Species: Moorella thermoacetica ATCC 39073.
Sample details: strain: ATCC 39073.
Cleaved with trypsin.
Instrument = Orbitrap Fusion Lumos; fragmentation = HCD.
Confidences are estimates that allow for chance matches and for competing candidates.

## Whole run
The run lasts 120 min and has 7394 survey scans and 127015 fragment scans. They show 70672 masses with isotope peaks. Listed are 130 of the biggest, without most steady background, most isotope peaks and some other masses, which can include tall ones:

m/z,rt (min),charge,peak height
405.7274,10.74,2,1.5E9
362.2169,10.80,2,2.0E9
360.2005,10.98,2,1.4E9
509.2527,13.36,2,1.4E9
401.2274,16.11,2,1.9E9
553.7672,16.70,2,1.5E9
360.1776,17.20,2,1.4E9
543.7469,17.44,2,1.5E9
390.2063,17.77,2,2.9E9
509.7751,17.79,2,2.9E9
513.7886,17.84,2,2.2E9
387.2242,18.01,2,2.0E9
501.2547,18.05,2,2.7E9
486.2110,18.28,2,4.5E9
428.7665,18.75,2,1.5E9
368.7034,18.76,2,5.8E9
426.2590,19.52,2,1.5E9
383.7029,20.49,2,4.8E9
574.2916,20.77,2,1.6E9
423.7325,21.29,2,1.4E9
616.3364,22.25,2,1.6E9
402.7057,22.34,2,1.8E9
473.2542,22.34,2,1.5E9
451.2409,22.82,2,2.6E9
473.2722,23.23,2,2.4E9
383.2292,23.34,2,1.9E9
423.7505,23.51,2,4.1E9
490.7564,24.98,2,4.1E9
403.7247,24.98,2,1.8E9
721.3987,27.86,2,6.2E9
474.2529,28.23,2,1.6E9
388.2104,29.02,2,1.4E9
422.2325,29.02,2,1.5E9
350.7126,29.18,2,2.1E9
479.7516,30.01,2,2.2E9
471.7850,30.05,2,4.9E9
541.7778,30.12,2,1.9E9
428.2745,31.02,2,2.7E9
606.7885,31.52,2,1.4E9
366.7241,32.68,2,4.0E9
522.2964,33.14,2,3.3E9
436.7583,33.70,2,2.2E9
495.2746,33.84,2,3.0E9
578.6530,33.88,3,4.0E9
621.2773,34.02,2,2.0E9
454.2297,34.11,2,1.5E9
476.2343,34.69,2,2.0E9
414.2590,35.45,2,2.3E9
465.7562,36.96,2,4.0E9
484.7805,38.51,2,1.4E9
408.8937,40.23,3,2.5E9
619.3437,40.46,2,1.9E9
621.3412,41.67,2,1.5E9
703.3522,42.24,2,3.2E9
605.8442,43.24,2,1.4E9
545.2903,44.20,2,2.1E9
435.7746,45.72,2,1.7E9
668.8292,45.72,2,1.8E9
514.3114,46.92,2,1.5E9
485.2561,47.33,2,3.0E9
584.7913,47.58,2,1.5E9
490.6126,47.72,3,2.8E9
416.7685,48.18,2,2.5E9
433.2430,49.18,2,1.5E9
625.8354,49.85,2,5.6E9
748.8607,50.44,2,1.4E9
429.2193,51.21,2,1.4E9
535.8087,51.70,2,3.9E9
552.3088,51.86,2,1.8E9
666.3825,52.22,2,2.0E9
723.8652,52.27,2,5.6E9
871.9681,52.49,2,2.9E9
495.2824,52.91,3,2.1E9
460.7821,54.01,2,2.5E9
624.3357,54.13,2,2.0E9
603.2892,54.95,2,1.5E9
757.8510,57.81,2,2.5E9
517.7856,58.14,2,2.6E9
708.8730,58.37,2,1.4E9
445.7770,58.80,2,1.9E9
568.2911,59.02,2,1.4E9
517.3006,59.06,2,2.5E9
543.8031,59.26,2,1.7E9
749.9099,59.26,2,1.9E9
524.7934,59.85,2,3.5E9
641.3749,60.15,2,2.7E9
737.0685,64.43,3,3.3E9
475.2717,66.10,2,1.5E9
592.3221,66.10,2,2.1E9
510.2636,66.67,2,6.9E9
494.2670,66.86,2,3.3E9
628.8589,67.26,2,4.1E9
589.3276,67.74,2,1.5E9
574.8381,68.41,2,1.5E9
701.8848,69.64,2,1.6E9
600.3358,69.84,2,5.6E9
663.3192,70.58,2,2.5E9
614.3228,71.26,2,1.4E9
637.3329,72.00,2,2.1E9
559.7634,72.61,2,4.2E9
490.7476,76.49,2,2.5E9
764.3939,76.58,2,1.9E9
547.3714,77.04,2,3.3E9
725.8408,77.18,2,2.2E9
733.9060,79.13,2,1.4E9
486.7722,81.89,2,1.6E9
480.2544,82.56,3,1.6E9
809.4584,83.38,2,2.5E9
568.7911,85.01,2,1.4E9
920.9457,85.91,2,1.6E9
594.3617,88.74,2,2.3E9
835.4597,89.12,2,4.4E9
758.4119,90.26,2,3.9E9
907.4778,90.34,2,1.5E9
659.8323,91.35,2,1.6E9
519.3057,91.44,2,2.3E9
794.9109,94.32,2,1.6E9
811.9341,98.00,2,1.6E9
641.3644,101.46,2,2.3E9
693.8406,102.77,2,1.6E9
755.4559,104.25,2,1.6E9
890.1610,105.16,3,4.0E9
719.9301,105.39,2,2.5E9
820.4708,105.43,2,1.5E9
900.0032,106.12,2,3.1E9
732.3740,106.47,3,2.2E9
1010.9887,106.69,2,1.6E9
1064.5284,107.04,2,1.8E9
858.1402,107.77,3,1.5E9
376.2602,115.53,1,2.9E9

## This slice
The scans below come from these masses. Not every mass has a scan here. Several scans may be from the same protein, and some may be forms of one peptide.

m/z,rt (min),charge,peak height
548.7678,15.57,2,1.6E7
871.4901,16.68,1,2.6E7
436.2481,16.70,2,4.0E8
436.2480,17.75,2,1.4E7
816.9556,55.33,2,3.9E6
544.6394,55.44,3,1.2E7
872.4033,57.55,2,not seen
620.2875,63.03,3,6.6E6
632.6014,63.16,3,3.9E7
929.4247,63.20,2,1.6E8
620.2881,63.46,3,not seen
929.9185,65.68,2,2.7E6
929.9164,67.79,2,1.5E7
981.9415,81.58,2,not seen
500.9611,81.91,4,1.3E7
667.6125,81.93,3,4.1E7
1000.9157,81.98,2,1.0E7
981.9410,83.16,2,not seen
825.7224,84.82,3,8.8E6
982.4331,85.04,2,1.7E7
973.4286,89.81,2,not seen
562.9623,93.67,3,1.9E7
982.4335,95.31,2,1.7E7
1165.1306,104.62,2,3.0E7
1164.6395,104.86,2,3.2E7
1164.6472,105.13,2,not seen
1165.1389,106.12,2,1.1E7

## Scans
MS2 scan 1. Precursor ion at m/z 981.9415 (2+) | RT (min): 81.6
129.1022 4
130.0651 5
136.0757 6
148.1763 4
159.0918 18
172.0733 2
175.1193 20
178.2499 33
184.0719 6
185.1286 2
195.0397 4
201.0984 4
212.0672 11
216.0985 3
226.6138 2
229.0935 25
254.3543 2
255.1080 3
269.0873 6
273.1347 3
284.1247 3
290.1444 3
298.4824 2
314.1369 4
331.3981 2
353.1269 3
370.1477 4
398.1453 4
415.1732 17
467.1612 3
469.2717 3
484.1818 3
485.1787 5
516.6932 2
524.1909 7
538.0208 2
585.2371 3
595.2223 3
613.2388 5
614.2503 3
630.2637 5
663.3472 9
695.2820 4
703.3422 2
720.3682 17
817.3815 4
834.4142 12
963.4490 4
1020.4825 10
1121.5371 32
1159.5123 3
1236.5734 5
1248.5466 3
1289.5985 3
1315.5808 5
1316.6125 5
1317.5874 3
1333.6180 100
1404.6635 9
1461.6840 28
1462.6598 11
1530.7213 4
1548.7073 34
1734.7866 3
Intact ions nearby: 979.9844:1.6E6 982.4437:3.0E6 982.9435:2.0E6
Putative peptide: NNWSGAPDTWNGPYLDR
Match probability: 99%
Fragment assignments:
y1	175.1193
y2	290.1444
y5	663.3472
y6	720.3682
y7	834.4142
y8	1020.4825
y9	1121.5371
y10	1236.5734
y11	1333.6180
y12	1404.6635
y13	1461.6840
y14	1548.7073
y15	1734.7866
b2	229.0935
b3	415.1732
b6	630.2637
y6-NH3	703.3422
y7-NH3	817.3815
b2-NH3	212.0672
b3-NH3	398.1453
b4-NH3	485.1787
b6-NH3	613.2388
a2	201.0984
NG internal	172.0733
SGA internal	216.0985
APD internal	284.1247
PDT internal	314.1369
Imm-Y	136.0757
Imm-W	159.0918

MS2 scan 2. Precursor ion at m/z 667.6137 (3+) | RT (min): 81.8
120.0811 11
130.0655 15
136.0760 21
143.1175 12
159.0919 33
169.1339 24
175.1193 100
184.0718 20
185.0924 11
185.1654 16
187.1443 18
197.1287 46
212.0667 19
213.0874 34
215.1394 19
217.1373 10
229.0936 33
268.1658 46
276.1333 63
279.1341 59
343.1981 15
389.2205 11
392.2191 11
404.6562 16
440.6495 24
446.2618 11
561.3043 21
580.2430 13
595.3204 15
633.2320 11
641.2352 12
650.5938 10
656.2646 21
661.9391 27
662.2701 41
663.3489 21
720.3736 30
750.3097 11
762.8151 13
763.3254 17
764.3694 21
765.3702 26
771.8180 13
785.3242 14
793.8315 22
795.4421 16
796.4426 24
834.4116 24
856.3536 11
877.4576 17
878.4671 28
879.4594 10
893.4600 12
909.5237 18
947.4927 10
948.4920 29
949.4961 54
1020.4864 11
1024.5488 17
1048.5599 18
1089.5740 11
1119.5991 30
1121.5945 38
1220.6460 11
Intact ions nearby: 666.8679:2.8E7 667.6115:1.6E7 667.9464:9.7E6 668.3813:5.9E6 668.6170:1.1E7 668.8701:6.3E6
Compared with scan 1, this peptide measures about 37.95 Da heavier. Recurring here: scan 1's b2, y1, y5, y6, y7 and y8.
Putative peptide: NNWSGAPDTWNGPYLDR plus a calcium ion in place of two protons (+37.947 Da), site not determined
Match probability: 90%
Fragment assignments:
y1	175.1193
y5	663.3489
y6	720.3736
y7	834.4116
y8	1020.4864
y13++	750.3097
y14++	793.8315
b2	229.0936
y14-NH3++	785.3242
b2-NH3	212.0667
parent-NH3+++	661.9391
Imm-Y	136.0760
Imm-W	159.0919
parent-NH3+++ 13C	662.2701

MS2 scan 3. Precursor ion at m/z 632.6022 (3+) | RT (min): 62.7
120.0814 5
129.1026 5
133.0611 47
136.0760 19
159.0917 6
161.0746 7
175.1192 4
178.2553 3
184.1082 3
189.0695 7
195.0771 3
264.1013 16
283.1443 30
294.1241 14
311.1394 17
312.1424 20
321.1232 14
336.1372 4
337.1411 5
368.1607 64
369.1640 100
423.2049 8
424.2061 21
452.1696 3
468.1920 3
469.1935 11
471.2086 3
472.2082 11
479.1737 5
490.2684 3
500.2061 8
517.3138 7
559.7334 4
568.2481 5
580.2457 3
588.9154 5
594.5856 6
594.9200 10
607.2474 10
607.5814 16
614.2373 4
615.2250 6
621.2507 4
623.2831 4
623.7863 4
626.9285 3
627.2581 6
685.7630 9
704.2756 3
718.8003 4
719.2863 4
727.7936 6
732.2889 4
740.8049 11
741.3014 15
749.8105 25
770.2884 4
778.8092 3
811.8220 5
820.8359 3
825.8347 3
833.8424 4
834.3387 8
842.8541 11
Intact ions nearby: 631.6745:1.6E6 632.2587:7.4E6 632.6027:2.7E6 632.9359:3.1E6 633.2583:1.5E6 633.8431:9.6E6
Putative peptide: NPWGGSYTYINDTNQK and a calcium ion in place of two protons (+37.947 Da), position not fixed by the fragments
Match probability: 35%
Fragment assignments:
y4	490.2684
y13++	749.8105
y13+++	500.2061
y14++	842.8541
y15+++	594.5856
y1-H2O	129.1026
y13-H2O++	740.8049
y13-NH3++	741.3014
y14-H2O++	833.8424
y14-NH3++	834.3387
b2-NH3	195.0771
a2	184.1082
parent-NH3+++	626.9285
Imm-Y	136.0760
Imm-W	159.0917
y15+++ 13C	594.9200
parent-NH3+++ 13C	627.2581

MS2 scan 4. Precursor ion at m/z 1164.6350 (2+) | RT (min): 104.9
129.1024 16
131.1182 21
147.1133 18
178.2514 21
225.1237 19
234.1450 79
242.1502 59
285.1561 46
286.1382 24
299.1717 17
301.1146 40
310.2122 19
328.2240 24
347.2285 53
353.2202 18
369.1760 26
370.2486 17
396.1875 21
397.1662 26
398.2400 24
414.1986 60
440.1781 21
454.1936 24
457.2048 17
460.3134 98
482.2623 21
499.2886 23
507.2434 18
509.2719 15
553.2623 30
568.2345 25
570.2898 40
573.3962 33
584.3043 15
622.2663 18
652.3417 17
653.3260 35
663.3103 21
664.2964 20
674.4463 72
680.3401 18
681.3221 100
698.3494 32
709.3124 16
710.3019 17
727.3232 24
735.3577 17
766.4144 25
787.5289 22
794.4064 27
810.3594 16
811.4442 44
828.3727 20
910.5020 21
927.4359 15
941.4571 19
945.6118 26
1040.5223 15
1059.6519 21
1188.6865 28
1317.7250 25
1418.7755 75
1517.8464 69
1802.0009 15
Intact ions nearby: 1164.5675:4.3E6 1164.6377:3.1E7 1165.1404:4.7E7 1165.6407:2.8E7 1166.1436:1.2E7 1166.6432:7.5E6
Putative peptide: LQGDLGNIVTEENGTITILISK
Match probability: 99%
Fragment assignments:
y1	147.1133
y2	234.1450
y3	347.2285
y4	460.3134
y5	573.3962
y6	674.4463
y7	787.5289
y10	1059.6519
y11	1188.6865
y12	1317.7250
y13	1418.7755
y14	1517.8464
y17	1802.0009
b2	242.1502
b3	299.1717
b4	414.1986
b6	584.3043
b7	698.3494
b9	910.5020
y1-H2O	129.1024
b2-NH3	225.1237
b4-H2O	396.1875
b5-H2O	509.2719
b7-H2O	680.3401
b7-NH3	681.3221
b8-NH3	794.4064
LGN internal	285.1561
GDL internal	286.1382
QGD internal	301.1146
ITI-H2O internal	310.2122
ITI internal	328.2240
LGNI internal	398.2400

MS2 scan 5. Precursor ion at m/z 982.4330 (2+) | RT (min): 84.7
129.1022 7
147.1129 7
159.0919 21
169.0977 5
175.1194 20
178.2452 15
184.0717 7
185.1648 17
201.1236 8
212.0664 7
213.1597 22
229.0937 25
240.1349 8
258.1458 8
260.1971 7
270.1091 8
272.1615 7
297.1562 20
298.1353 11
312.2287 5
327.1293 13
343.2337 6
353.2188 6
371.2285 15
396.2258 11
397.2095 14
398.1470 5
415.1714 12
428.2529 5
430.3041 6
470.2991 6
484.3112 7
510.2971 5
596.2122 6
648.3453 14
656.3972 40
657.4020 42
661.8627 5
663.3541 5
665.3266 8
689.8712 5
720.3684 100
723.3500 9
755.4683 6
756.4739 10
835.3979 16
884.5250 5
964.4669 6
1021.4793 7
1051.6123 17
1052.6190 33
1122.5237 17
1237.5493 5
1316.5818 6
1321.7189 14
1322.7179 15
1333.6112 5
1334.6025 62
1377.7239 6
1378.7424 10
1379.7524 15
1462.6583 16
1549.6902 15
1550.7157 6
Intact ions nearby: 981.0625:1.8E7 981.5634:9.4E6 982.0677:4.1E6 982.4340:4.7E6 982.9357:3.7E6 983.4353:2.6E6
Against scan 1, this peptide measures about 0.98 Da heavier. Shared peaks include that scan's b2, b3, y1, y5 and y6. Moved by the same mass: that scan's y7 to 835.3979, y8 to 1021.4793, y9 to 1122.5237, y10 to 1237.5493, y11 to 1334.6025.
Putative peptide: NNWSGAPDTWN(deam)GPYLDR
Match probability: 99%
Fragment assignments:
y1	175.1194
y5	663.3541
y6	720.3684
y7	835.3979
y8	1021.4793
y9	1122.5237
y10	1237.5493
y11	1334.6025
y13	1462.6583
y14	1549.6902
b2	229.0937
b3	415.1714
y11-H2O	1316.5818
b2-NH3	212.0664
b3-NH3	398.1470
N(deam)GP internal	270.1091
Imm-W	159.0919

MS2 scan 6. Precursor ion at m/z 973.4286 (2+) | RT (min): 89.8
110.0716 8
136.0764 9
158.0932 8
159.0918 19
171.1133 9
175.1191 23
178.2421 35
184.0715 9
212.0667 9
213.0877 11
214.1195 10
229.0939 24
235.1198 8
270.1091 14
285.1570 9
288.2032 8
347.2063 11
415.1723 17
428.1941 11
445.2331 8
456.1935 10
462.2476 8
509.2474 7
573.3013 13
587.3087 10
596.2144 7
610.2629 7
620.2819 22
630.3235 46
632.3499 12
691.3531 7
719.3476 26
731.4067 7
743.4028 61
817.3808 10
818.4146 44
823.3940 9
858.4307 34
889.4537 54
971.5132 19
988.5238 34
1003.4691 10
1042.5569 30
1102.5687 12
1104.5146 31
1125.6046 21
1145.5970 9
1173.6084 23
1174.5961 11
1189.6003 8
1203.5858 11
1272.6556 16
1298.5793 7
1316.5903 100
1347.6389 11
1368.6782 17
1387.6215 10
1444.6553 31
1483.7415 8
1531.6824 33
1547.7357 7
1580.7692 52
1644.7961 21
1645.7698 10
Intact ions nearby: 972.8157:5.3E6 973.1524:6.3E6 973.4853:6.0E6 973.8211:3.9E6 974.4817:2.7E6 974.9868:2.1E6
Compared with scan 1, the neutral mass is about 17.03 Da lighter. Shared peaks include scan 1's b2, b3 and y1. Moved by the same mass: that scan's y7 to 817.3808, y8 to 1003.4691, y9 to 1104.5146, y11 to 1316.5903, y12 to 1387.6215.
Putative peptide: NNWSGAPDTWN(-nh3)GPYLDR
Match probability: 65%
Fragment assignments:
y1	175.1191
y7	817.3808
y8	1003.4691
y9	1104.5146
y10++	610.2629
y11	1316.5903
y12	1387.6215
y13	1444.6553
y14	1531.6824
b2	229.0939
b3	415.1723
y1-NH3	158.0932
y11-H2O	1298.5793
b2-NH3	212.0667
Imm-Y	136.0764
Imm-W	159.0918

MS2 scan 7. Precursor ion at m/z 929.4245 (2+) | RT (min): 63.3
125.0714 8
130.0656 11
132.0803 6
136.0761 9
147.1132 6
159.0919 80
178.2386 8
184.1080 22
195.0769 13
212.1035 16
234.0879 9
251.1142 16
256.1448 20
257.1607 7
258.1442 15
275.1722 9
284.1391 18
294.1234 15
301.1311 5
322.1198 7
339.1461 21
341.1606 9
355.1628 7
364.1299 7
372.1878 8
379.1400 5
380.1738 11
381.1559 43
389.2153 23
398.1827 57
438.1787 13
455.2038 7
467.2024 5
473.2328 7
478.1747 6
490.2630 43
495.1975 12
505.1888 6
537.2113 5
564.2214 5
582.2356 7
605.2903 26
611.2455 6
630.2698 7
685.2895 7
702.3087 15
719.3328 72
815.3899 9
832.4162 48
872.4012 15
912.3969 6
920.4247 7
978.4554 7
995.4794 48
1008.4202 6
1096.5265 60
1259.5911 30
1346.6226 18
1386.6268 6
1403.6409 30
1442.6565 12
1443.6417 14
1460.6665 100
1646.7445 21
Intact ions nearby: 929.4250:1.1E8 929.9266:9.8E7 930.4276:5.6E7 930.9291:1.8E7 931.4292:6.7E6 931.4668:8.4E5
Putative peptide: NPWGGSYTYINDTNQK
Match probability: 99%
Fragment assignments:
y1	147.1132
y2	275.1722
y3	389.2153
y4	490.2630
y5	605.2903
y6	719.3328
y7	832.4162
y8	995.4794
y9	1096.5265
y10	1259.5911
y11	1346.6226
y12	1403.6409
y13	1460.6665
y14	1646.7445
y15++	872.4012
b2	212.1035
b3	398.1827
b4	455.2038
y2-H2O	257.1607
y2-NH3	258.1442
y3-NH3	372.1878
y4-NH3	473.2328
y6-NH3	702.3087
y7-NH3	815.3899
y8-NH3	978.4554
y12-NH3	1386.6268
y13-H2O	1442.6565
y13-NH3	1443.6417
b2-NH3	195.0769
b3-H2O	380.1738
b3-NH3	381.1559
b4-NH3	438.1787
b5-NH3	495.1975
b6-NH3	582.2356
b9-H2O	1008.4202
a2	184.1080
parent-H2O++	920.4247
PW-CO internal	256.1448
PW internal	284.1391
WGG internal	301.1311
PWG internal	341.1606
Imm-Y	136.0761
Imm-W	159.0919

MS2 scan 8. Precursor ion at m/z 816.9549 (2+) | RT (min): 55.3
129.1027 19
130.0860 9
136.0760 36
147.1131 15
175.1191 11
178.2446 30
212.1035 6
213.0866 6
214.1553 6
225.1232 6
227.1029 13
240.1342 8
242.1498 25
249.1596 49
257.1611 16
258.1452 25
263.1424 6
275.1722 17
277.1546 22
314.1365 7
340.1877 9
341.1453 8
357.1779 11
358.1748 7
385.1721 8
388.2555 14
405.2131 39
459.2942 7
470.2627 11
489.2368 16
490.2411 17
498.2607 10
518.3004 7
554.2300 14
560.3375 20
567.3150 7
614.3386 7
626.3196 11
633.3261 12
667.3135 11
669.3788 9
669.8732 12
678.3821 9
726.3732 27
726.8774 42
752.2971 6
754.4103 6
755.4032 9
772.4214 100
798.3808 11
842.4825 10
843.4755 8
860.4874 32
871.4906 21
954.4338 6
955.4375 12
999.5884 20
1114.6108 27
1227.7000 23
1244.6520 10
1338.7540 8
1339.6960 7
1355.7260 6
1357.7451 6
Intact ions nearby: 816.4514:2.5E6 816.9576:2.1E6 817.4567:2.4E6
Putative peptide: YLQLDKVPDTALQK isolated at M+1
Match probability: 99%
Fragment assignments:
y1	147.1131
y2	275.1722
y3	388.2555
y4	459.2942
y5	560.3375
y7	772.4214
y8	871.4906
y9	999.5884
y10	1114.6108
y11	1227.7000
y12++	678.3821
b2	277.1546
b3	405.2131
b4	518.3004
b5	633.3261
b7	860.4874
b11	1244.6520
b12	1357.7451
y1-H2O	129.1027
y1-NH3	130.0860
y2-H2O	257.1611
y2-NH3	258.1452
y7-H2O	754.4103
y7-NH3	755.4032
y12-H2O++	669.3788
y12-NH3++	669.8732
b7-H2O	842.4825
b8-H2O++	470.2627
a2	249.1596
PD internal	213.0866
LQ-CO internal	214.1553
LQ internal	242.1498
PDT internal	314.1365
QLD internal	357.1779
PDTA internal	385.1721
PDTAL internal	498.2607
PDTALQ internal	626.3196
Imm-Y	136.0760

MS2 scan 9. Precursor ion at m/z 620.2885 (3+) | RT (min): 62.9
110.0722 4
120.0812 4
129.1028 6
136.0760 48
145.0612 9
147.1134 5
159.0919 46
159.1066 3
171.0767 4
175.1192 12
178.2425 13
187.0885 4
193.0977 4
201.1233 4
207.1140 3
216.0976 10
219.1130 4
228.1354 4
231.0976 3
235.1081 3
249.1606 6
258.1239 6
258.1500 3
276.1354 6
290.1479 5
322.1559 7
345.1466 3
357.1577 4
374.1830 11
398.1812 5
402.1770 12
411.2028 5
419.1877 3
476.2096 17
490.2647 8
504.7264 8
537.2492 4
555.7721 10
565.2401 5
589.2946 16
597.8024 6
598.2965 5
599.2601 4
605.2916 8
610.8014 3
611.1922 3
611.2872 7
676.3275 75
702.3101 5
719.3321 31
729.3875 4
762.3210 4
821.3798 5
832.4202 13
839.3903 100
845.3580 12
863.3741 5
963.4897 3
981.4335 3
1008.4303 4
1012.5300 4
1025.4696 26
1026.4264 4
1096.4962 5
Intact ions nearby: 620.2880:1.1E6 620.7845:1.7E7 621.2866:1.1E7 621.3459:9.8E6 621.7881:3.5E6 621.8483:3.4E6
Putative peptide: NPWGGSYTYINDTNQK isolated at M+1
Match probability: 99%
Fragment assignments:
y1	147.1134
y4	490.2647
y5	605.2916
y6	719.3321
y7	832.4202
b3	398.1812
b6	599.2601
b7	762.3210
b8	863.3741
b9	1026.4264
y1-H2O	129.1028
y2-NH3	258.1500
y6-NH3	702.3101
b8-H2O	845.3580
b9-H2O	1008.4303
Imm-Y	136.0760
Imm-W	159.0919

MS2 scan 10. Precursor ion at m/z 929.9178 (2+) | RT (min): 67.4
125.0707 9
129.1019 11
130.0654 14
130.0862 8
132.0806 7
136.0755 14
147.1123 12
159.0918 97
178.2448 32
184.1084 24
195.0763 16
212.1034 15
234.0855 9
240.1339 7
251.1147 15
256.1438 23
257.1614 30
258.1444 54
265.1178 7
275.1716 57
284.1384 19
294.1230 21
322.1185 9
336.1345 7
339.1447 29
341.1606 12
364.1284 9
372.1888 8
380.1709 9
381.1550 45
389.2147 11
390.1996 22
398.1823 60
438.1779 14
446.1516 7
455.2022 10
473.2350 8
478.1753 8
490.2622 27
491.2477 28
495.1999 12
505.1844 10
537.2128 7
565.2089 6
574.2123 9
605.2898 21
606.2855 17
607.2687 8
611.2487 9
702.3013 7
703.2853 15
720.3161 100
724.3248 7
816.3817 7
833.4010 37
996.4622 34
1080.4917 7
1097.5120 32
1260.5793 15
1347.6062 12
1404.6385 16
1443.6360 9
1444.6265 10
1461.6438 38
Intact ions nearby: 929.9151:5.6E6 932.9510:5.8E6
Compared with scan 7, this peptide measures about 0.99 Da heavier. Shared peaks include that scan's b2, b3, b4, y1, y2, y3, y4 and y5. Shifted by that mass: that scan's y6 to 720.3161, y7 to 833.4010, y8 to 996.4622, y9 to 1097.5120, y10 to 1260.5793.
Putative peptide: NPWGGSYTYIN(deam)DTNQK
Match probability: 70%
Lower-ranked matches: NPWGGSYTYINDTN(deam)QK, 30%
Fragment assignments, taking the likeliest candidate:
y1	147.1123
y2	275.1716
y3	389.2147
y4	490.2622
y5	605.2898
y6	720.3161
y7	833.4010
y8	996.4622
y9	1097.5120
y10	1260.5793
y11	1347.6062
y12	1404.6385
y13	1461.6438
b2	212.1034
b3	398.1823
b4	455.2022
y1-H2O	129.1019
y1-NH3	130.0862
y2-H2O	257.1614
y2-NH3	258.1444
y3-NH3	372.1888
y4-NH3	473.2350
y6-H2O	702.3013
y6-NH3	703.2853
y7-NH3	816.3817
y9-NH3	1080.4917
y13-H2O	1443.6360
y13-NH3	1444.6265
b2-NH3	195.0763
b3-H2O	380.1709
b3-NH3	381.1550
b4-NH3	438.1779
b5-NH3	495.1999
a2	184.1084
PW-CO internal	256.1438
YT internal	265.1178
PW internal	284.1384
PWG internal	341.1606
N(deam)DTN internal	446.1516
Imm-Y	136.0755
Imm-W	159.0918

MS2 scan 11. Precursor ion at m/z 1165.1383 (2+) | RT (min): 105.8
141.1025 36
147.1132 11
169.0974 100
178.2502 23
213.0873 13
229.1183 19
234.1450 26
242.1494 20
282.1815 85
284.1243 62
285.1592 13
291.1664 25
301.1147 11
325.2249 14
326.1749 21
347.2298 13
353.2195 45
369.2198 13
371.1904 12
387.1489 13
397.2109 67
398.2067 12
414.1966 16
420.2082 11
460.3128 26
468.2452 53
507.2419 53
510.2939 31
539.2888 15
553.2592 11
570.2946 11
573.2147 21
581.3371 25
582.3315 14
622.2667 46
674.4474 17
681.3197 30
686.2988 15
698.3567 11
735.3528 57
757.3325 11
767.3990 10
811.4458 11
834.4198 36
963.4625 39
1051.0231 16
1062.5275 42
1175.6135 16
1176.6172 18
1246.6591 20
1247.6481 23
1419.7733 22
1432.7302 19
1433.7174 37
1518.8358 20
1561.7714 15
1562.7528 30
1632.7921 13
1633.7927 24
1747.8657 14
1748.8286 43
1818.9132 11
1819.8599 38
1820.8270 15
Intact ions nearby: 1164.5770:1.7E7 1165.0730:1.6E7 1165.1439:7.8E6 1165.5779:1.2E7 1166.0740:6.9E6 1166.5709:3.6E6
Relative to scan 4, the neutral mass is about 1.01 Da heavier. Shared peaks include that scan's b2, b4, b7, y1, y2, y3, y4 and y6. Moved by the same mass: that scan's y13 to 1419.7733, y14 to 1518.8358.
Putative peptide: LQGDLGNIVTEEN(deam)GTITILISK
Match probability: 65%
Lower-ranked matches: LQGDLGNIVTEENGTITILISK isolated at M+1, 5%
Fragment assignments, taking the likeliest candidate:
y1	147.1132
y2	234.1450
y3	347.2298
y4	460.3128
y6	674.4474
y13	1419.7733
y14	1518.8358
b2	242.1494
b4	414.1966
b7	698.3567
b8	811.4458
b7-NH3	681.3197

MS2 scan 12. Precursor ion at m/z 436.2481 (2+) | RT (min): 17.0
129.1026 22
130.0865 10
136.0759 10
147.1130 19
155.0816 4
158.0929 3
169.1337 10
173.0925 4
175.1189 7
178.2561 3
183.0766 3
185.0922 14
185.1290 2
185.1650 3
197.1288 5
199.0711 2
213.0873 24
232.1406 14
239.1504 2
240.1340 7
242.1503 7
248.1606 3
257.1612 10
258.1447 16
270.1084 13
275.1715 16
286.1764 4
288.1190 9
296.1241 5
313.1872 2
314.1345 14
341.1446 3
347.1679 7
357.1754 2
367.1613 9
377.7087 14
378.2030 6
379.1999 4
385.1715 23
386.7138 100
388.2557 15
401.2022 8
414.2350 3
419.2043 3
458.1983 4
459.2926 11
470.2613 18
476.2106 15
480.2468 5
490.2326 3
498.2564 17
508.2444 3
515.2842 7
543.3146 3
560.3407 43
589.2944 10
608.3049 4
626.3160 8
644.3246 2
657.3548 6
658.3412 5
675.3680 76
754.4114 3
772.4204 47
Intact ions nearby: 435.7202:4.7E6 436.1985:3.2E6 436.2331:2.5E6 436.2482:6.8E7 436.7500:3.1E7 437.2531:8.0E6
Putative peptide: VPDTALQK
Match probability: 99%
Fragment assignments:
y1	147.1130
y2	275.1715
y3	388.2557
y4	459.2926
y5	560.3407
y6	675.3680
y7	772.4204
y7++	386.7138
b2	197.1288
y1-H2O	129.1026
y1-NH3	130.0865
y2-H2O	257.1612
y2-NH3	258.1447
y5-NH3	543.3146
y6-H2O	657.3548
y6-NH3	658.3412
y7-H2O	754.4114
y7-H2O++	377.7087
y7-NH3++	378.2030
a2	169.1337
TA-H2O internal	155.0816
TA internal	173.0925
PD-CO internal	185.0922
AL internal	185.1290
PD internal	213.0873
LQ internal	242.1503
DTA-H2O internal	270.1084
TAL internal	286.1764
DTA internal	288.1190
PDT-H2O internal	296.1241
ALQ internal	313.1872
PDT internal	314.1345
PDTA internal	385.1715
DTAL internal	401.2022
TALQ internal	414.2350
PDTAL internal	498.2564
PDTALQ internal	626.3160

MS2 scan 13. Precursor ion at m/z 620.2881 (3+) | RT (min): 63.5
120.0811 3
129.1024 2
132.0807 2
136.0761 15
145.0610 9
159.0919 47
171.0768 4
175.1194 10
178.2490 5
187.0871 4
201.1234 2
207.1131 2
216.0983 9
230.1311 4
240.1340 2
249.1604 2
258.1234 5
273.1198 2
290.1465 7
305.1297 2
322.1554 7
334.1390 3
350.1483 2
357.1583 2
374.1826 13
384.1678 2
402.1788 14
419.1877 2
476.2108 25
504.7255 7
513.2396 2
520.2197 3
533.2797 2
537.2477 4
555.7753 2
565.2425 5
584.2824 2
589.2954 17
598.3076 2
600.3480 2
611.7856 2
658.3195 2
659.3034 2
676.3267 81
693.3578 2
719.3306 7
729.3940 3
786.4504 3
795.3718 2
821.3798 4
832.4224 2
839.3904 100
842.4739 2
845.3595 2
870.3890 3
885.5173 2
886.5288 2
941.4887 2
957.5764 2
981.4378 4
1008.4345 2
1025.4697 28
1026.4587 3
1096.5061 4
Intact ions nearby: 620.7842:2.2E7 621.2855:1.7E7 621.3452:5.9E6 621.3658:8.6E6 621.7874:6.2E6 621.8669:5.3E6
Putative peptide: NPWGGSYTYINDTNQK isolated at M+1
Match probability: 60%
Fragment assignments:
y6	719.3306
y7	832.4224
y9	1096.5061
y1-H2O	129.1024
b8-H2O	845.3595
b9-H2O	1008.4345
Imm-Y	136.0761
Imm-W	159.0919

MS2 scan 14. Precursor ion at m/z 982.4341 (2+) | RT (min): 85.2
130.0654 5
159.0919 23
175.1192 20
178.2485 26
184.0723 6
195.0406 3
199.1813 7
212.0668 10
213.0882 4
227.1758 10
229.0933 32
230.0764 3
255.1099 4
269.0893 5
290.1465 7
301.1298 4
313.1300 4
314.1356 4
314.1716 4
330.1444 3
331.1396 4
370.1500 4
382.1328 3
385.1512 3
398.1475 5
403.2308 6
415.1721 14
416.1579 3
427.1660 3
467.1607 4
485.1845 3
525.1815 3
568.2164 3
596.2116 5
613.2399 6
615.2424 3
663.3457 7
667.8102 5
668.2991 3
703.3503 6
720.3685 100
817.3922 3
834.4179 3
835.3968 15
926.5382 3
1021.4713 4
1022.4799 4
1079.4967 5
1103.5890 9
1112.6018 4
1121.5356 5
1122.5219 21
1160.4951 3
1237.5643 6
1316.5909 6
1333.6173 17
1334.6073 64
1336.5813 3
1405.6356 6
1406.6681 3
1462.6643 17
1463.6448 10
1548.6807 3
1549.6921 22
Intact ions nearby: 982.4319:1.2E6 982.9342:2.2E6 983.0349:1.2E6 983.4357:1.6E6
The same precursor as scan 5. The peaks in common include scan 5's y5, y6, y7, y8, y9, y11, y13 and y14.
Putative peptide: NNWSGAPDTWN(deam)GPYLDR
Match probability: 99%
Fragment assignments:
y1	175.1192
y2	290.1465
y3	403.2308
y5	663.3457
y6	720.3685
y7	835.3968
y8	1021.4713
y9	1122.5219
y11	1334.6073
y11++	667.8102
y12	1405.6356
y13	1462.6643
y14	1549.6921
b2	229.0933
b3	415.1721
y7-H2O	817.3922
y11-H2O	1316.5909
b2-NH3	212.0668
b3-NH3	398.1475
b6-NH3	613.2399
PD internal	213.0882
NW internal	301.1298
WSG-H2O internal	313.1300
PDT internal	314.1356
WSG internal	331.1396
PDTWN(deam) internal	615.2424
Imm-W	159.0919
y8 13C	1022.4799

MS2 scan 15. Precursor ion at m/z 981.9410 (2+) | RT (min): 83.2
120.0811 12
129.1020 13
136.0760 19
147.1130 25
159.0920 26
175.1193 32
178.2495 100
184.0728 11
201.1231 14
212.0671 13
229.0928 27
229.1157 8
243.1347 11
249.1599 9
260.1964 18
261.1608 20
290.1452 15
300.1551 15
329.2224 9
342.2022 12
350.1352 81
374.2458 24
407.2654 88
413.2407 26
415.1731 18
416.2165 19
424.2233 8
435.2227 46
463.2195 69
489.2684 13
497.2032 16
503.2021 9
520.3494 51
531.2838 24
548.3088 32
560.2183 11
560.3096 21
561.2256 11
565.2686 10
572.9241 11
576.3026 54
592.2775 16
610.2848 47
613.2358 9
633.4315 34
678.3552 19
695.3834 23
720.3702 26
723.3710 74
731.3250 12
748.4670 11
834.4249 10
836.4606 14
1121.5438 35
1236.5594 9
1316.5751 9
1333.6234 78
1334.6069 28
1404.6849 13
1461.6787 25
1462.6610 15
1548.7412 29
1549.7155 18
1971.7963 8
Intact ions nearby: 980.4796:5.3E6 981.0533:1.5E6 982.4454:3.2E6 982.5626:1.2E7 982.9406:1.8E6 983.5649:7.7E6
The same precursor as scan 1, but 2 min later. The peaks in common include that scan's y1, y2, y6, y7, y9, y10, y11 and y13.
Putative peptide: NNWSGAPDTWNGPYLDR
Match probability: 99%
Fragment assignments:
y1	175.1193
y2	290.1452
y6	720.3702
y7	834.4249
y9	1121.5438
y10	1236.5594
y11	1333.6234
y13	1461.6787
b2	229.0928
b3	415.1731
y11-NH3	1316.5751
b2-NH3	212.0671
b6-NH3	613.2358
Imm-Y	136.0760
Imm-W	159.0920

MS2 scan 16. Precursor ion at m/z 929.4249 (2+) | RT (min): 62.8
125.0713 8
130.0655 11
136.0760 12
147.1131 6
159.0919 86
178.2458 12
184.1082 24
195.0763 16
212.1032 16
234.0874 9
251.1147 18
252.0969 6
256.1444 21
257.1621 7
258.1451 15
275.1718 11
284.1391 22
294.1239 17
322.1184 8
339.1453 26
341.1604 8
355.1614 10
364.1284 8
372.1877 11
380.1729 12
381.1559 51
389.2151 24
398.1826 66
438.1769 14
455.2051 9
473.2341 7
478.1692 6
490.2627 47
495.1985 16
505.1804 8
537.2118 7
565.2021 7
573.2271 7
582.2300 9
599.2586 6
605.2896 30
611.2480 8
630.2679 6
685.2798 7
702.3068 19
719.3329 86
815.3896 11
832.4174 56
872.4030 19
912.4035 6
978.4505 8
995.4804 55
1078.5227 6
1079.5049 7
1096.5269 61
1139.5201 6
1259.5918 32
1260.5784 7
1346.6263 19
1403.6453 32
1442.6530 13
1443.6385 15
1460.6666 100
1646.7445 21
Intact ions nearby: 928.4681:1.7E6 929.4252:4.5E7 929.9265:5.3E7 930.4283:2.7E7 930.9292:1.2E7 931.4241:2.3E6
The same precursor as scan 7 and at about the same time. The peaks in common include that scan's y8, y9, y10, y11, y12, y13, y14 and y15++.
Putative peptide: NPWGGSYTYINDTNQK
Match probability: 99%
Fragment assignments:
y1	147.1131
y2	275.1718
y3	389.2151
y4	490.2627
y5	605.2896
y6	719.3329
y7	832.4174
y8	995.4804
y9	1096.5269
y10	1259.5918
y11	1346.6263
y12	1403.6453
y13	1460.6666
y14	1646.7445
y15++	872.4030
b2	212.1032
b3	398.1826
b4	455.2051
b6	599.2586
b10	1139.5201
y2-H2O	257.1621
y2-NH3	258.1451
y3-NH3	372.1877
y4-NH3	473.2341
y6-NH3	702.3068
y7-NH3	815.3896
y8-NH3	978.4505
y9-H2O	1078.5227
y9-NH3	1079.5049
y13-H2O	1442.6530
y13-NH3	1443.6385
b2-NH3	195.0763
b3-H2O	380.1729
b3-NH3	381.1559
b4-NH3	438.1769
b5-NH3	495.1985
b6-NH3	582.2300
a2	184.1082
PW-CO internal	256.1444
PW internal	284.1391
PWG internal	341.1604
Imm-Y	136.0760
Imm-W	159.0919

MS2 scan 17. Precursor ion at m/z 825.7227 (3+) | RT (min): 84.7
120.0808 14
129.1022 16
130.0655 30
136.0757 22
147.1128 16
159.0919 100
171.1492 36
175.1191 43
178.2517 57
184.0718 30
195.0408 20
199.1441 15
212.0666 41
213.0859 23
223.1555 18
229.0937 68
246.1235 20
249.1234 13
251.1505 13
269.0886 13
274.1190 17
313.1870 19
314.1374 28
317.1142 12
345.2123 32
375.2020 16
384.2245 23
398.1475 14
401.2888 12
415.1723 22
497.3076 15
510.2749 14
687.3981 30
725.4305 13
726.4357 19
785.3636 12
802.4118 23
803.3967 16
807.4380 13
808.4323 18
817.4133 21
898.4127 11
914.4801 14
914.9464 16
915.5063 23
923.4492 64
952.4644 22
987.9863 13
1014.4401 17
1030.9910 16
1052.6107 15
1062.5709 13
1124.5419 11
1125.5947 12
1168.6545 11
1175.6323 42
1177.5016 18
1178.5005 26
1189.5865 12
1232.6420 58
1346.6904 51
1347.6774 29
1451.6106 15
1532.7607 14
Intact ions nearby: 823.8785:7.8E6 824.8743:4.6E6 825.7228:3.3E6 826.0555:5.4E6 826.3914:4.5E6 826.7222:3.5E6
Against scan 1, the neutral mass is about 512.28 Da heavier. Recurring here: scan 1's b2 and b3. Moved by the same mass: that scan's y1 to 687.3981 (y5 here), y2 to 802.4118 (y6 here), y5 to 1175.6323 (y9 here), y6 to 1232.6420 (y10 here), y7 to 1346.6904 (y11 here).
Putative peptide: NNWSGAPDTWNGPYLDRWPTK
Match probability: 99%
Fragment assignments:
y1	147.1128
y3	345.2123
y5	687.3981
y6	802.4118
y7	915.5063
y9	1175.6323
y10	1232.6420
y11	1346.6904
y12	1532.7607
y13++	817.4133
y15++	923.4492
y18++	1030.9910
b2	229.0937
b3	415.1723
y1-H2O	129.1022
y15-NH3++	914.9464
b2-NH3	212.0666
b3-NH3	398.1475
PD internal	213.0859
WS-CO internal	246.1235
WS internal	274.1190
PDT internal	314.1374
Imm-Y	136.0757
Imm-W	159.0919

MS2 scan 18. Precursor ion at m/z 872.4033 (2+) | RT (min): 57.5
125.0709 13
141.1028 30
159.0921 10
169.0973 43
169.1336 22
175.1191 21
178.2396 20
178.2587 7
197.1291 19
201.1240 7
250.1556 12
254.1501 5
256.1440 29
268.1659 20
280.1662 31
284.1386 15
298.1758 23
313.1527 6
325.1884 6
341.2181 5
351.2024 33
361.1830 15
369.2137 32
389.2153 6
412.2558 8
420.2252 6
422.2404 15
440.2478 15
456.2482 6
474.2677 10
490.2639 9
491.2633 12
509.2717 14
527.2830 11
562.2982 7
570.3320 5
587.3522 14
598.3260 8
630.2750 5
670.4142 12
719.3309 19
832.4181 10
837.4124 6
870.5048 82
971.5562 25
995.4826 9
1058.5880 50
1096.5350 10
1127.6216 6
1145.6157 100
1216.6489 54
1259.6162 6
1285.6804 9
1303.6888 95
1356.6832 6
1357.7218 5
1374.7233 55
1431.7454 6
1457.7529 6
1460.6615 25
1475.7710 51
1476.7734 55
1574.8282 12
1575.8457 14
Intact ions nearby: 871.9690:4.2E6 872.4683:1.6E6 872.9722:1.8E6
Against scan 7, the neutral mass is about 114.04 Da lighter. Shared peaks include scan 7's y3, y4, y6, y7, y8, y9 and y13. Shifted by that mass: that scan's b3 to 284.1386 (b2 here).
Putative peptide: PWGGSYTYINDTNQK
Match probability: 90%
Fragment assignments:
y3	389.2153
y4	490.2639
y6	719.3309
y7	832.4181
y8	995.4826
y9	1096.5350
y13	1460.6615
b2	284.1386
b6-H2O	630.2750
a2	256.1440
Imm-W	159.0921

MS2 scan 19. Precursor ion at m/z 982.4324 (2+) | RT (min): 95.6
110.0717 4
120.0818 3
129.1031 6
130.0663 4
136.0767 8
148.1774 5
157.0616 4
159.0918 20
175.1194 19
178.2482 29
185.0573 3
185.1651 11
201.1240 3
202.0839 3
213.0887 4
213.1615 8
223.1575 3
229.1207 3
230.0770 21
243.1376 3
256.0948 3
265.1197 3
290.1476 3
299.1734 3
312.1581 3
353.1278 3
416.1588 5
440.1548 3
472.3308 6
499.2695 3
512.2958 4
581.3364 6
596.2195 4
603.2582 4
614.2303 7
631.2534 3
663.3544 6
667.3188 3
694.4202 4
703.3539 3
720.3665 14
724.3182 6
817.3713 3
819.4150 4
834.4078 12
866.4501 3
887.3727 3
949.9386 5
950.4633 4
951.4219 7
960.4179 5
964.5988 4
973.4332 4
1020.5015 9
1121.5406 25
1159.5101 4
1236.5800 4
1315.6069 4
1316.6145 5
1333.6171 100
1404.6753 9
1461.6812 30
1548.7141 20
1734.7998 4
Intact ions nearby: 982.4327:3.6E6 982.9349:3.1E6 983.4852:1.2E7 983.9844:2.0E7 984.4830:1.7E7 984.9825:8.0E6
Same precursor as scan 5, but 11 min later. A modification may sit on another residue here, which would move the fragments between the two sites. Recurring here: that scan's y1, y5 and y6.
Putative peptide: NN(deam)WSGAPDTWNGPYLDR
Match probability: 75%
Lower-ranked matches: N(deam)NWSGAPDTWNGPYLDR, 25%
Fragment assignments, taking the likeliest candidate:
y1	175.1194
y2	290.1476
y5	663.3544
y6	720.3665
y7	834.4078
y8	1020.5015
y9	1121.5406
y10	1236.5800
y11	1333.6171
y11++	667.3188
y12	1404.6753
y13	1461.6812
y14	1548.7141
y15	1734.7998
b2	230.0770
b3	416.1588
b6	631.2534
y6-NH3	703.3539
y7-NH3	817.3713
y11-H2O	1315.6069
y11-NH3	1316.6145
b6-NH3	614.2303
a2	202.0839
a6	603.2582
parent-H2O++	973.4332
LD-CO internal	201.1240
PD internal	213.0887
LD internal	229.1207
Imm-Y	136.0767
Imm-W	159.0918

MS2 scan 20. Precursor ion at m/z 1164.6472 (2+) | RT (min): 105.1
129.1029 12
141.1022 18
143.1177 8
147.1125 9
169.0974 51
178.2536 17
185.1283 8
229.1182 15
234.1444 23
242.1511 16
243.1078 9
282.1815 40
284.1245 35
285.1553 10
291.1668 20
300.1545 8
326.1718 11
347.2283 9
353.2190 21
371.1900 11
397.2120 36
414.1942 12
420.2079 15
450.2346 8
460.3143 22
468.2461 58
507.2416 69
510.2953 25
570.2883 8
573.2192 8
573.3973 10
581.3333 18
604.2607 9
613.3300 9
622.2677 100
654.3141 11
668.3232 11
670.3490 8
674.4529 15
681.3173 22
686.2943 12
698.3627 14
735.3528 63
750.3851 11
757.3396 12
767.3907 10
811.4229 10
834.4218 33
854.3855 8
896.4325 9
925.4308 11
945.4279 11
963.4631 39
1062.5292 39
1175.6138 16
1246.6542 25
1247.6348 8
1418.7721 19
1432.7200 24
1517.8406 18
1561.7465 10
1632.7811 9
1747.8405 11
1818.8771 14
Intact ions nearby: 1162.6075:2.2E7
Same precursor as scan 4 and at about the same time. Shared peaks include that scan's b4, y1, y2, y3, y4, y5, y13 and y14.
Putative peptide: LQGDLGNIVTEENGTITILISK
Match probability: 90%
Fragment assignments:
y1	147.1125
y2	234.1444
y3	347.2283
y4	460.3143
y5	573.3973
y13	1418.7721
y14	1517.8406
b2	242.1511
b4	414.1942
b8	811.4229
y1-H2O	129.1029
b7-NH3	681.3173
Further peaks fit a co-eluting peptide: IDPALADAEGEAIVEVLDSEGSK, 2+, precursor 1164.58. Ions: b2 229.1182, y3 291.1668, b3 326.1718, y4 420.2079, y5 507.2416, b5 510.2953, y6 622.2677, y7 735.3528, b8 767.3907, y8 834.4218, b9 896.4325, y9 963.4631, y10 1062.5292, y11 1175.6138, y12 1246.6542, y14 1432.7200

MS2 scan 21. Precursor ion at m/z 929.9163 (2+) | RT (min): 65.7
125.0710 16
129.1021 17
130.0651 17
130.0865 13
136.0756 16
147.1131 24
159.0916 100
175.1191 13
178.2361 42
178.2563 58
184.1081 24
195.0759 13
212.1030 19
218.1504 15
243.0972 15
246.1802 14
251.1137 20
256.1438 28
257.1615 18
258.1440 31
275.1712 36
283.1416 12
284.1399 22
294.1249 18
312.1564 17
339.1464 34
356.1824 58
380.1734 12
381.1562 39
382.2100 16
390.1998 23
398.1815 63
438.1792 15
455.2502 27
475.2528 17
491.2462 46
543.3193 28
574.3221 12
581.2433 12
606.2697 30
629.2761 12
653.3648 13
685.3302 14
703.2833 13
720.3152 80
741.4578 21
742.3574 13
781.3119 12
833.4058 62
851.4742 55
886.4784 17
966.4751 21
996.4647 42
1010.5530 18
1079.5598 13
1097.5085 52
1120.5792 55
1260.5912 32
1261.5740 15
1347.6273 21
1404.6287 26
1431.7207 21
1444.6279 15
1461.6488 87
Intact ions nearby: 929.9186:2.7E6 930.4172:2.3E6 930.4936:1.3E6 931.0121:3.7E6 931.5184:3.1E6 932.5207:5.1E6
Against scan 16, the neutral mass is about 0.98 Da heavier. Shared peaks include that scan's b2, b3, y1 and y2. Moved by the same mass: that scan's y3 to 390.1998, y4 to 491.2462, y5 to 606.2697, y6 to 720.3152, y7 to 833.4058.
Putative peptide: NPWGGSYTYINDTN(deam)QK
Match probability: 99%
Fragment assignments:
y1	147.1131
y2	275.1712
y3	390.1998
y4	491.2462
y5	606.2697
y6	720.3152
y7	833.4058
y8	996.4647
y9	1097.5085
y12	1404.6287
y13	1461.6488
b2	212.1030
b3	398.1815
y1-H2O	129.1021
y1-NH3	130.0865
y2-H2O	257.1615
y2-NH3	258.1440
y6-NH3	703.2833
y13-NH3	1444.6279
b2-NH3	195.0759
b3-H2O	380.1734
b3-NH3	381.1562
b4-NH3	438.1792
b6-H2O	581.2433
a2	184.1081
PW-CO internal	256.1438
PW internal	284.1399
Imm-Y	136.0756
Imm-W	159.0916

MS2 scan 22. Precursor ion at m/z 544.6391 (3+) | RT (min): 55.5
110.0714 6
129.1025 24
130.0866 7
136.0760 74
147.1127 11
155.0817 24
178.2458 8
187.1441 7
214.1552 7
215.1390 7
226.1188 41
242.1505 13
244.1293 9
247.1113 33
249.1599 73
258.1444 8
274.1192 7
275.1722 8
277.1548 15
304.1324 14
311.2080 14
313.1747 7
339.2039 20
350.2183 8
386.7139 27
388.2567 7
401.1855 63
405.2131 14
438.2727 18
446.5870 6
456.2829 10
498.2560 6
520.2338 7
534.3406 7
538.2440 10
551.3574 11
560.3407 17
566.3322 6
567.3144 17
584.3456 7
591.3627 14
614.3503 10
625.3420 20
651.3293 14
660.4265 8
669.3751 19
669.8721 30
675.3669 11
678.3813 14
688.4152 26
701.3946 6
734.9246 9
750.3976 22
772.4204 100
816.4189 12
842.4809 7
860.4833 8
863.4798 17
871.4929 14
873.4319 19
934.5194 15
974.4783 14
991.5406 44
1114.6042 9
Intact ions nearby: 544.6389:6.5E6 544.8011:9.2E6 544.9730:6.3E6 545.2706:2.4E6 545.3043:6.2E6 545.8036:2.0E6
Relative to scan 12, this peptide measures about 760.41 Da heavier. Shared peaks include that scan's y1, y2, y3, y5, y6, y7 and y7++.
Putative peptide: YLQLDKVPDTALQK
Match probability: 99%
Fragment assignments:
y1	147.1127
y2	275.1722
y3	388.2567
y5	560.3407
y6	675.3669
y7	772.4204
y7++	386.7139
y8	871.4929
y10	1114.6042
y11++	614.3503
y12++	678.3813
y13++	734.9246
b2	277.1548
b3	405.2131
b7	860.4833
y1-H2O	129.1025
y1-NH3	130.0866
y2-NH3	258.1444
y12-H2O++	669.3751
y12-NH3++	669.8721
b7-H2O	842.4809
a2	249.1599
LQ-CO internal	214.1552
LQ internal	242.1505
DK internal	244.1293
LDKV internal	456.2829
PDTAL internal	498.2560
Imm-Y	136.0760

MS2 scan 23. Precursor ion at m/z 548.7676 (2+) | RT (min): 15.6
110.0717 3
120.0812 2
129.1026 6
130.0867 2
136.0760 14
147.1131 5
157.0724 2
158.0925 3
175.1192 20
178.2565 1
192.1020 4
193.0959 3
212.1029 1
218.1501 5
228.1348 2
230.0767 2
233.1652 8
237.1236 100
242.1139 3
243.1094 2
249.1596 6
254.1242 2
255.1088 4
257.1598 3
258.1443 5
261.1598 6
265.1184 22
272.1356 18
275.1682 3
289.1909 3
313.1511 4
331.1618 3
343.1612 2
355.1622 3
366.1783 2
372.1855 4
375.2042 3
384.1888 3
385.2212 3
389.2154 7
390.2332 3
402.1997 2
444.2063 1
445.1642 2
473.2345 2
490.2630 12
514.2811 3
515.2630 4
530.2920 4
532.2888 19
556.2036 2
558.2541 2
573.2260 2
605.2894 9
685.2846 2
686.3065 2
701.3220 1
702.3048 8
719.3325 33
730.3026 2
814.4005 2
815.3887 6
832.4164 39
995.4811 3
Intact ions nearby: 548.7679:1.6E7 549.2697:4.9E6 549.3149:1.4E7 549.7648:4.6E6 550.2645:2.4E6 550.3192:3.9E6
Compared with scan 18, the neutral mass is about 647.27 Da lighter. Shared peaks include scan 18's y3, y4, y6, y7 and y8.
Putative peptide: TYINDTNQK
Match probability: 99%
Fragment assignments:
y1	147.1131
y2	275.1682
y3	389.2154
y4	490.2630
y5	605.2894
y6	719.3325
y7	832.4164
y8	995.4811
b2	265.1184
y1-H2O	129.1026
y1-NH3	130.0867
y2-H2O	257.1598
y2-NH3	258.1443
y3-NH3	372.1855
y4-NH3	473.2345
y6-H2O	701.3220
y6-NH3	702.3048
y7-H2O	814.4005
y7-NH3	815.3887
a2	237.1236
IN internal	228.1348
ND internal	230.0767
NQ internal	243.1094
IND internal	343.1612
INDT internal	444.2063
Imm-Y	136.0760

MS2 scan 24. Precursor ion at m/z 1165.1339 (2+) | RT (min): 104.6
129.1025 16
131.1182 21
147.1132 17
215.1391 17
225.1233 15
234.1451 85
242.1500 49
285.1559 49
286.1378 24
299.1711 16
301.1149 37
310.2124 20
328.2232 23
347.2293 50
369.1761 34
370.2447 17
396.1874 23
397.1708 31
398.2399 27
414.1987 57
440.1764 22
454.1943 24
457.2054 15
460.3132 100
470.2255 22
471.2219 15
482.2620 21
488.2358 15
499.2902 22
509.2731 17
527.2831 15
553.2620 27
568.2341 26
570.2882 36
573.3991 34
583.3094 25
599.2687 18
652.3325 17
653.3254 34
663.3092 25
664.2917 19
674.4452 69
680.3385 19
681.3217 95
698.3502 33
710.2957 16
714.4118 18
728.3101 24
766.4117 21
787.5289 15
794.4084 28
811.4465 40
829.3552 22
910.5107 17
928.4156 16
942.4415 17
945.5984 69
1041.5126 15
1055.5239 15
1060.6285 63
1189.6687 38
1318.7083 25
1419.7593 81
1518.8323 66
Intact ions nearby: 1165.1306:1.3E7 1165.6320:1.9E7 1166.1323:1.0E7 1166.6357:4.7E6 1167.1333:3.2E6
Against scan 20, this peptide measures about 0.97 Da heavier. Shared peaks include that scan's b2, b4, y1, y2, y3, y4 and y5. Moved by the same mass: that scan's y13 to 1419.7593, y14 to 1518.8323.
Putative peptide: LQGDLGNIVTEEN(deam)GTITILISK
Match probability: 99%
Fragment assignments:
y1	147.1132
y2	234.1451
y3	347.2293
y4	460.3132
y5	573.3991
y6	674.4452
y7	787.5289
y9	945.5984
y10	1060.6285
y11	1189.6687
y12	1318.7083
y13	1419.7593
y14	1518.8323
b2	242.1500
b3	299.1711
b4	414.1987
b5	527.2831
b7	698.3502
y1-H2O	129.1025
b2-NH3	225.1233
b4-H2O	396.1874
b4-NH3	397.1708
b5-H2O	509.2731
b7-H2O	680.3385
b7-NH3	681.3217
b8-NH3	794.4084
a5	499.2902
TI internal	215.1391
LGN internal	285.1559
GDL internal	286.1378
QGD internal	301.1149
ITI-H2O internal	310.2124
ITI internal	328.2232
LGNI internal	398.2399

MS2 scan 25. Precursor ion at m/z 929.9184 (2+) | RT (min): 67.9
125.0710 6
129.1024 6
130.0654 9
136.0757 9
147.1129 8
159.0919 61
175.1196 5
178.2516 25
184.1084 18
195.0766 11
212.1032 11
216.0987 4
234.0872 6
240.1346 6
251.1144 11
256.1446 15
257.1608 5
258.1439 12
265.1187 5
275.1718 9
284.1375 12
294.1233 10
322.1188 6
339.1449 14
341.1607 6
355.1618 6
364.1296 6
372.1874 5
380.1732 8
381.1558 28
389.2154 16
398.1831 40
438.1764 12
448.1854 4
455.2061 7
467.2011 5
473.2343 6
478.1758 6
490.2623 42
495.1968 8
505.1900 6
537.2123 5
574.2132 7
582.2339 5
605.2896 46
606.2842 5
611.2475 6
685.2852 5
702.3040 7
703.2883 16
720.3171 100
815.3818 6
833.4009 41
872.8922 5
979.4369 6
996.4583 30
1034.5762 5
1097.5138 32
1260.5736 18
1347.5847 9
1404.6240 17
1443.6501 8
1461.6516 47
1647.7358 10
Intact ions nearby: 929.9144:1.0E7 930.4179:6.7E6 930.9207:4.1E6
The same precursor as scan 21, but 2 min later. A modification may sit on another residue here, which would move the fragments between the two sites. Shared peaks include scan 21's y1, y2, y6, y7, y8, y9, y12 and y13.
Putative peptide: NPWGGSYTYIN(deam)DTNQK
Match probability: 98%
Fragment assignments:
y1	147.1129
y2	275.1718
y3	389.2154
y4	490.2623
y5	605.2896
y6	720.3171
y7	833.4009
y8	996.4583
y9	1097.5138
y10	1260.5736
y12	1404.6240
y13	1461.6516
y14	1647.7358
y15++	872.8922
b2	212.1032
b3	398.1831
b4	455.2061
y1-H2O	129.1024
y2-H2O	257.1608
y2-NH3	258.1439
y3-NH3	372.1874
y4-NH3	473.2343
y6-H2O	702.3040
y6-NH3	703.2883
y8-NH3	979.4369
y13-H2O	1443.6501
b2-NH3	195.0766
b3-H2O	380.1732
b3-NH3	381.1558
b4-NH3	438.1764
b5-NH3	495.1968
b6-NH3	582.2339
a2	184.1084
TN internal	216.0987
PW-CO internal	256.1446
YT internal	265.1187
PW internal	284.1375
PWG internal	341.1607
Imm-Y	136.0757
Imm-W	159.0919

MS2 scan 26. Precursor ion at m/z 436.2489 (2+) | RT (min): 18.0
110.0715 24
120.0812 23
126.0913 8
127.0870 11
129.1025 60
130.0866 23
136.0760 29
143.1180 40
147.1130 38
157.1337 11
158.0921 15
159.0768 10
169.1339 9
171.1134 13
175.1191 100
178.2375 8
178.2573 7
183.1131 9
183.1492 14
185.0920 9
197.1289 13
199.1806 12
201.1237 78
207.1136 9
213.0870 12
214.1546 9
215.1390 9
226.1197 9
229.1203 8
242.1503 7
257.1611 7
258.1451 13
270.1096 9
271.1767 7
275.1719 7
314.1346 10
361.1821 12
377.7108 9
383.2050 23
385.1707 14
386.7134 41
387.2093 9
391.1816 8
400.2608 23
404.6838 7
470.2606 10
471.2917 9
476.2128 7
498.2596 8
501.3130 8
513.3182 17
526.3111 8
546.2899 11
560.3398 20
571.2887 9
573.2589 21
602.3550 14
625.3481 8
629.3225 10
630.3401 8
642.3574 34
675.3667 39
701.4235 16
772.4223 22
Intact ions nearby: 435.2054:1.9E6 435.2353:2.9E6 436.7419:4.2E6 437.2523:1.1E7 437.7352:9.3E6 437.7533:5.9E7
Same precursor as scan 12. Recurring here: scan 12's b2, y1, y2, y5, y6, y7 and y7++.
Putative peptide: VPDTALQK
Match probability: 99%
Fragment assignments:
y1	147.1130
y2	275.1719
y5	560.3398
y6	675.3667
y7	772.4223
y7++	386.7134
b2	197.1289
y1-H2O	129.1025
y1-NH3	130.0866
y2-H2O	257.1611
y2-NH3	258.1451
y7-H2O++	377.7108
a2	169.1339
PDT internal	314.1346
PDTA internal	385.1707
PDTAL internal	498.2596

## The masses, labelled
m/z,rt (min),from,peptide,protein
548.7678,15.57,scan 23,TYINDTNQK,N-terminal methylation protein (Q2RI79)
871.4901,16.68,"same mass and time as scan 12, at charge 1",VPDTALQK,N-terminal methylation protein (Q2RI79)
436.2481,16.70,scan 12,VPDTALQK,N-terminal methylation protein (Q2RI79)
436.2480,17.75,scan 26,VPDTALQK,N-terminal methylation protein (Q2RI79)
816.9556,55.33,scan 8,YLQLDKVPDTALQK isolated at M+1,N-terminal methylation protein (Q2RI79)
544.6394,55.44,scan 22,YLQLDKVPDTALQK,N-terminal methylation protein (Q2RI79)
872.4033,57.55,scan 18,PWGGSYTYINDTNQK,N-terminal methylation protein (Q2RI79)
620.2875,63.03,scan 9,NPWGGSYTYINDTNQK isolated at M+1,N-terminal methylation protein (Q2RI79)
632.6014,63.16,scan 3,"NPWGGSYTYINDTNQK, carrying a calcium ion in place of two protons (+37.947 Da) at an undetermined site (only a guess)","N-terminal methylation protein (Q2RI79), if the peptide is right"
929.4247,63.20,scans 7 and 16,NPWGGSYTYINDTNQK,N-terminal methylation protein (Q2RI79)
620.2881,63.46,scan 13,NPWGGSYTYINDTNQK isolated at M+1 (uncertain),"N-terminal methylation protein (Q2RI79), if the peptide is right"
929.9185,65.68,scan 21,NPWGGSYTYINDTN(deam)QK,N-terminal methylation protein (Q2RI79)
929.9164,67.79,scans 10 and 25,NPWGGSYTYIN(deam)DTNQK,N-terminal methylation protein (Q2RI79)
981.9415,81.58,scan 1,NNWSGAPDTWNGPYLDR,N-terminal methylation protein (Q2RI79)
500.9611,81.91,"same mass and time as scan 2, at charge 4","NNWSGAPDTWNGPYLDR and a calcium ion in place of two protons (+37.947 Da), position not fixed by the fragments",N-terminal methylation protein (Q2RI79)
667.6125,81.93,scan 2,"NNWSGAPDTWNGPYLDR plus a calcium ion in place of two protons (+37.947 Da), site not determined",N-terminal methylation protein (Q2RI79)
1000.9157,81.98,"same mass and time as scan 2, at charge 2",NNWSGAPDTWNGPYLDR with a calcium ion in place of two protons (+37.947 Da) (unlocalised),N-terminal methylation protein (Q2RI79)
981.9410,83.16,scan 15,NNWSGAPDTWNGPYLDR,N-terminal methylation protein (Q2RI79)
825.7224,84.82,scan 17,NNWSGAPDTWNGPYLDRWPTK,N-terminal methylation protein (Q2RI79)
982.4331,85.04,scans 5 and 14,NNWSGAPDTWN(deam)GPYLDR,N-terminal methylation protein (Q2RI79)
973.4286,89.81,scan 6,NNWSGAPDTWN(-nh3)GPYLDR (uncertain),"N-terminal methylation protein (Q2RI79), if the peptide is right"
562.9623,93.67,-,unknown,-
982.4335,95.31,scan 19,NN(deam)WSGAPDTWNGPYLDR (site uncertain),N-terminal methylation protein (Q2RI79)
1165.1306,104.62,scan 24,LQGDLGNIVTEEN(deam)GTITILISK,N-terminal methylation protein (Q2RI79)
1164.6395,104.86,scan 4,LQGDLGNIVTEENGTITILISK,N-terminal methylation protein (Q2RI79)
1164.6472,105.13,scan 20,LQGDLGNIVTEENGTITILISK,N-terminal methylation protein (Q2RI79)
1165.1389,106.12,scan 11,LQGDLGNIVTEEN(deam)GTITILISK (uncertain),"N-terminal methylation protein (Q2RI79), if the peptide is right"

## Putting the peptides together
- Scans 1, 2, 4, 5, 7, 8, 9, 10, 12, 14, 15, 16, 17, 18, 19, 20, 21, 22, 23, 24, 25 and 26: 8 peptides of N-terminal methylation protein (Moth_1551, Q2RI79). These scans cover residues 87-123 and 126-161 of its 171 residues. Scans 3, 6, 11 and 13 may belong here too.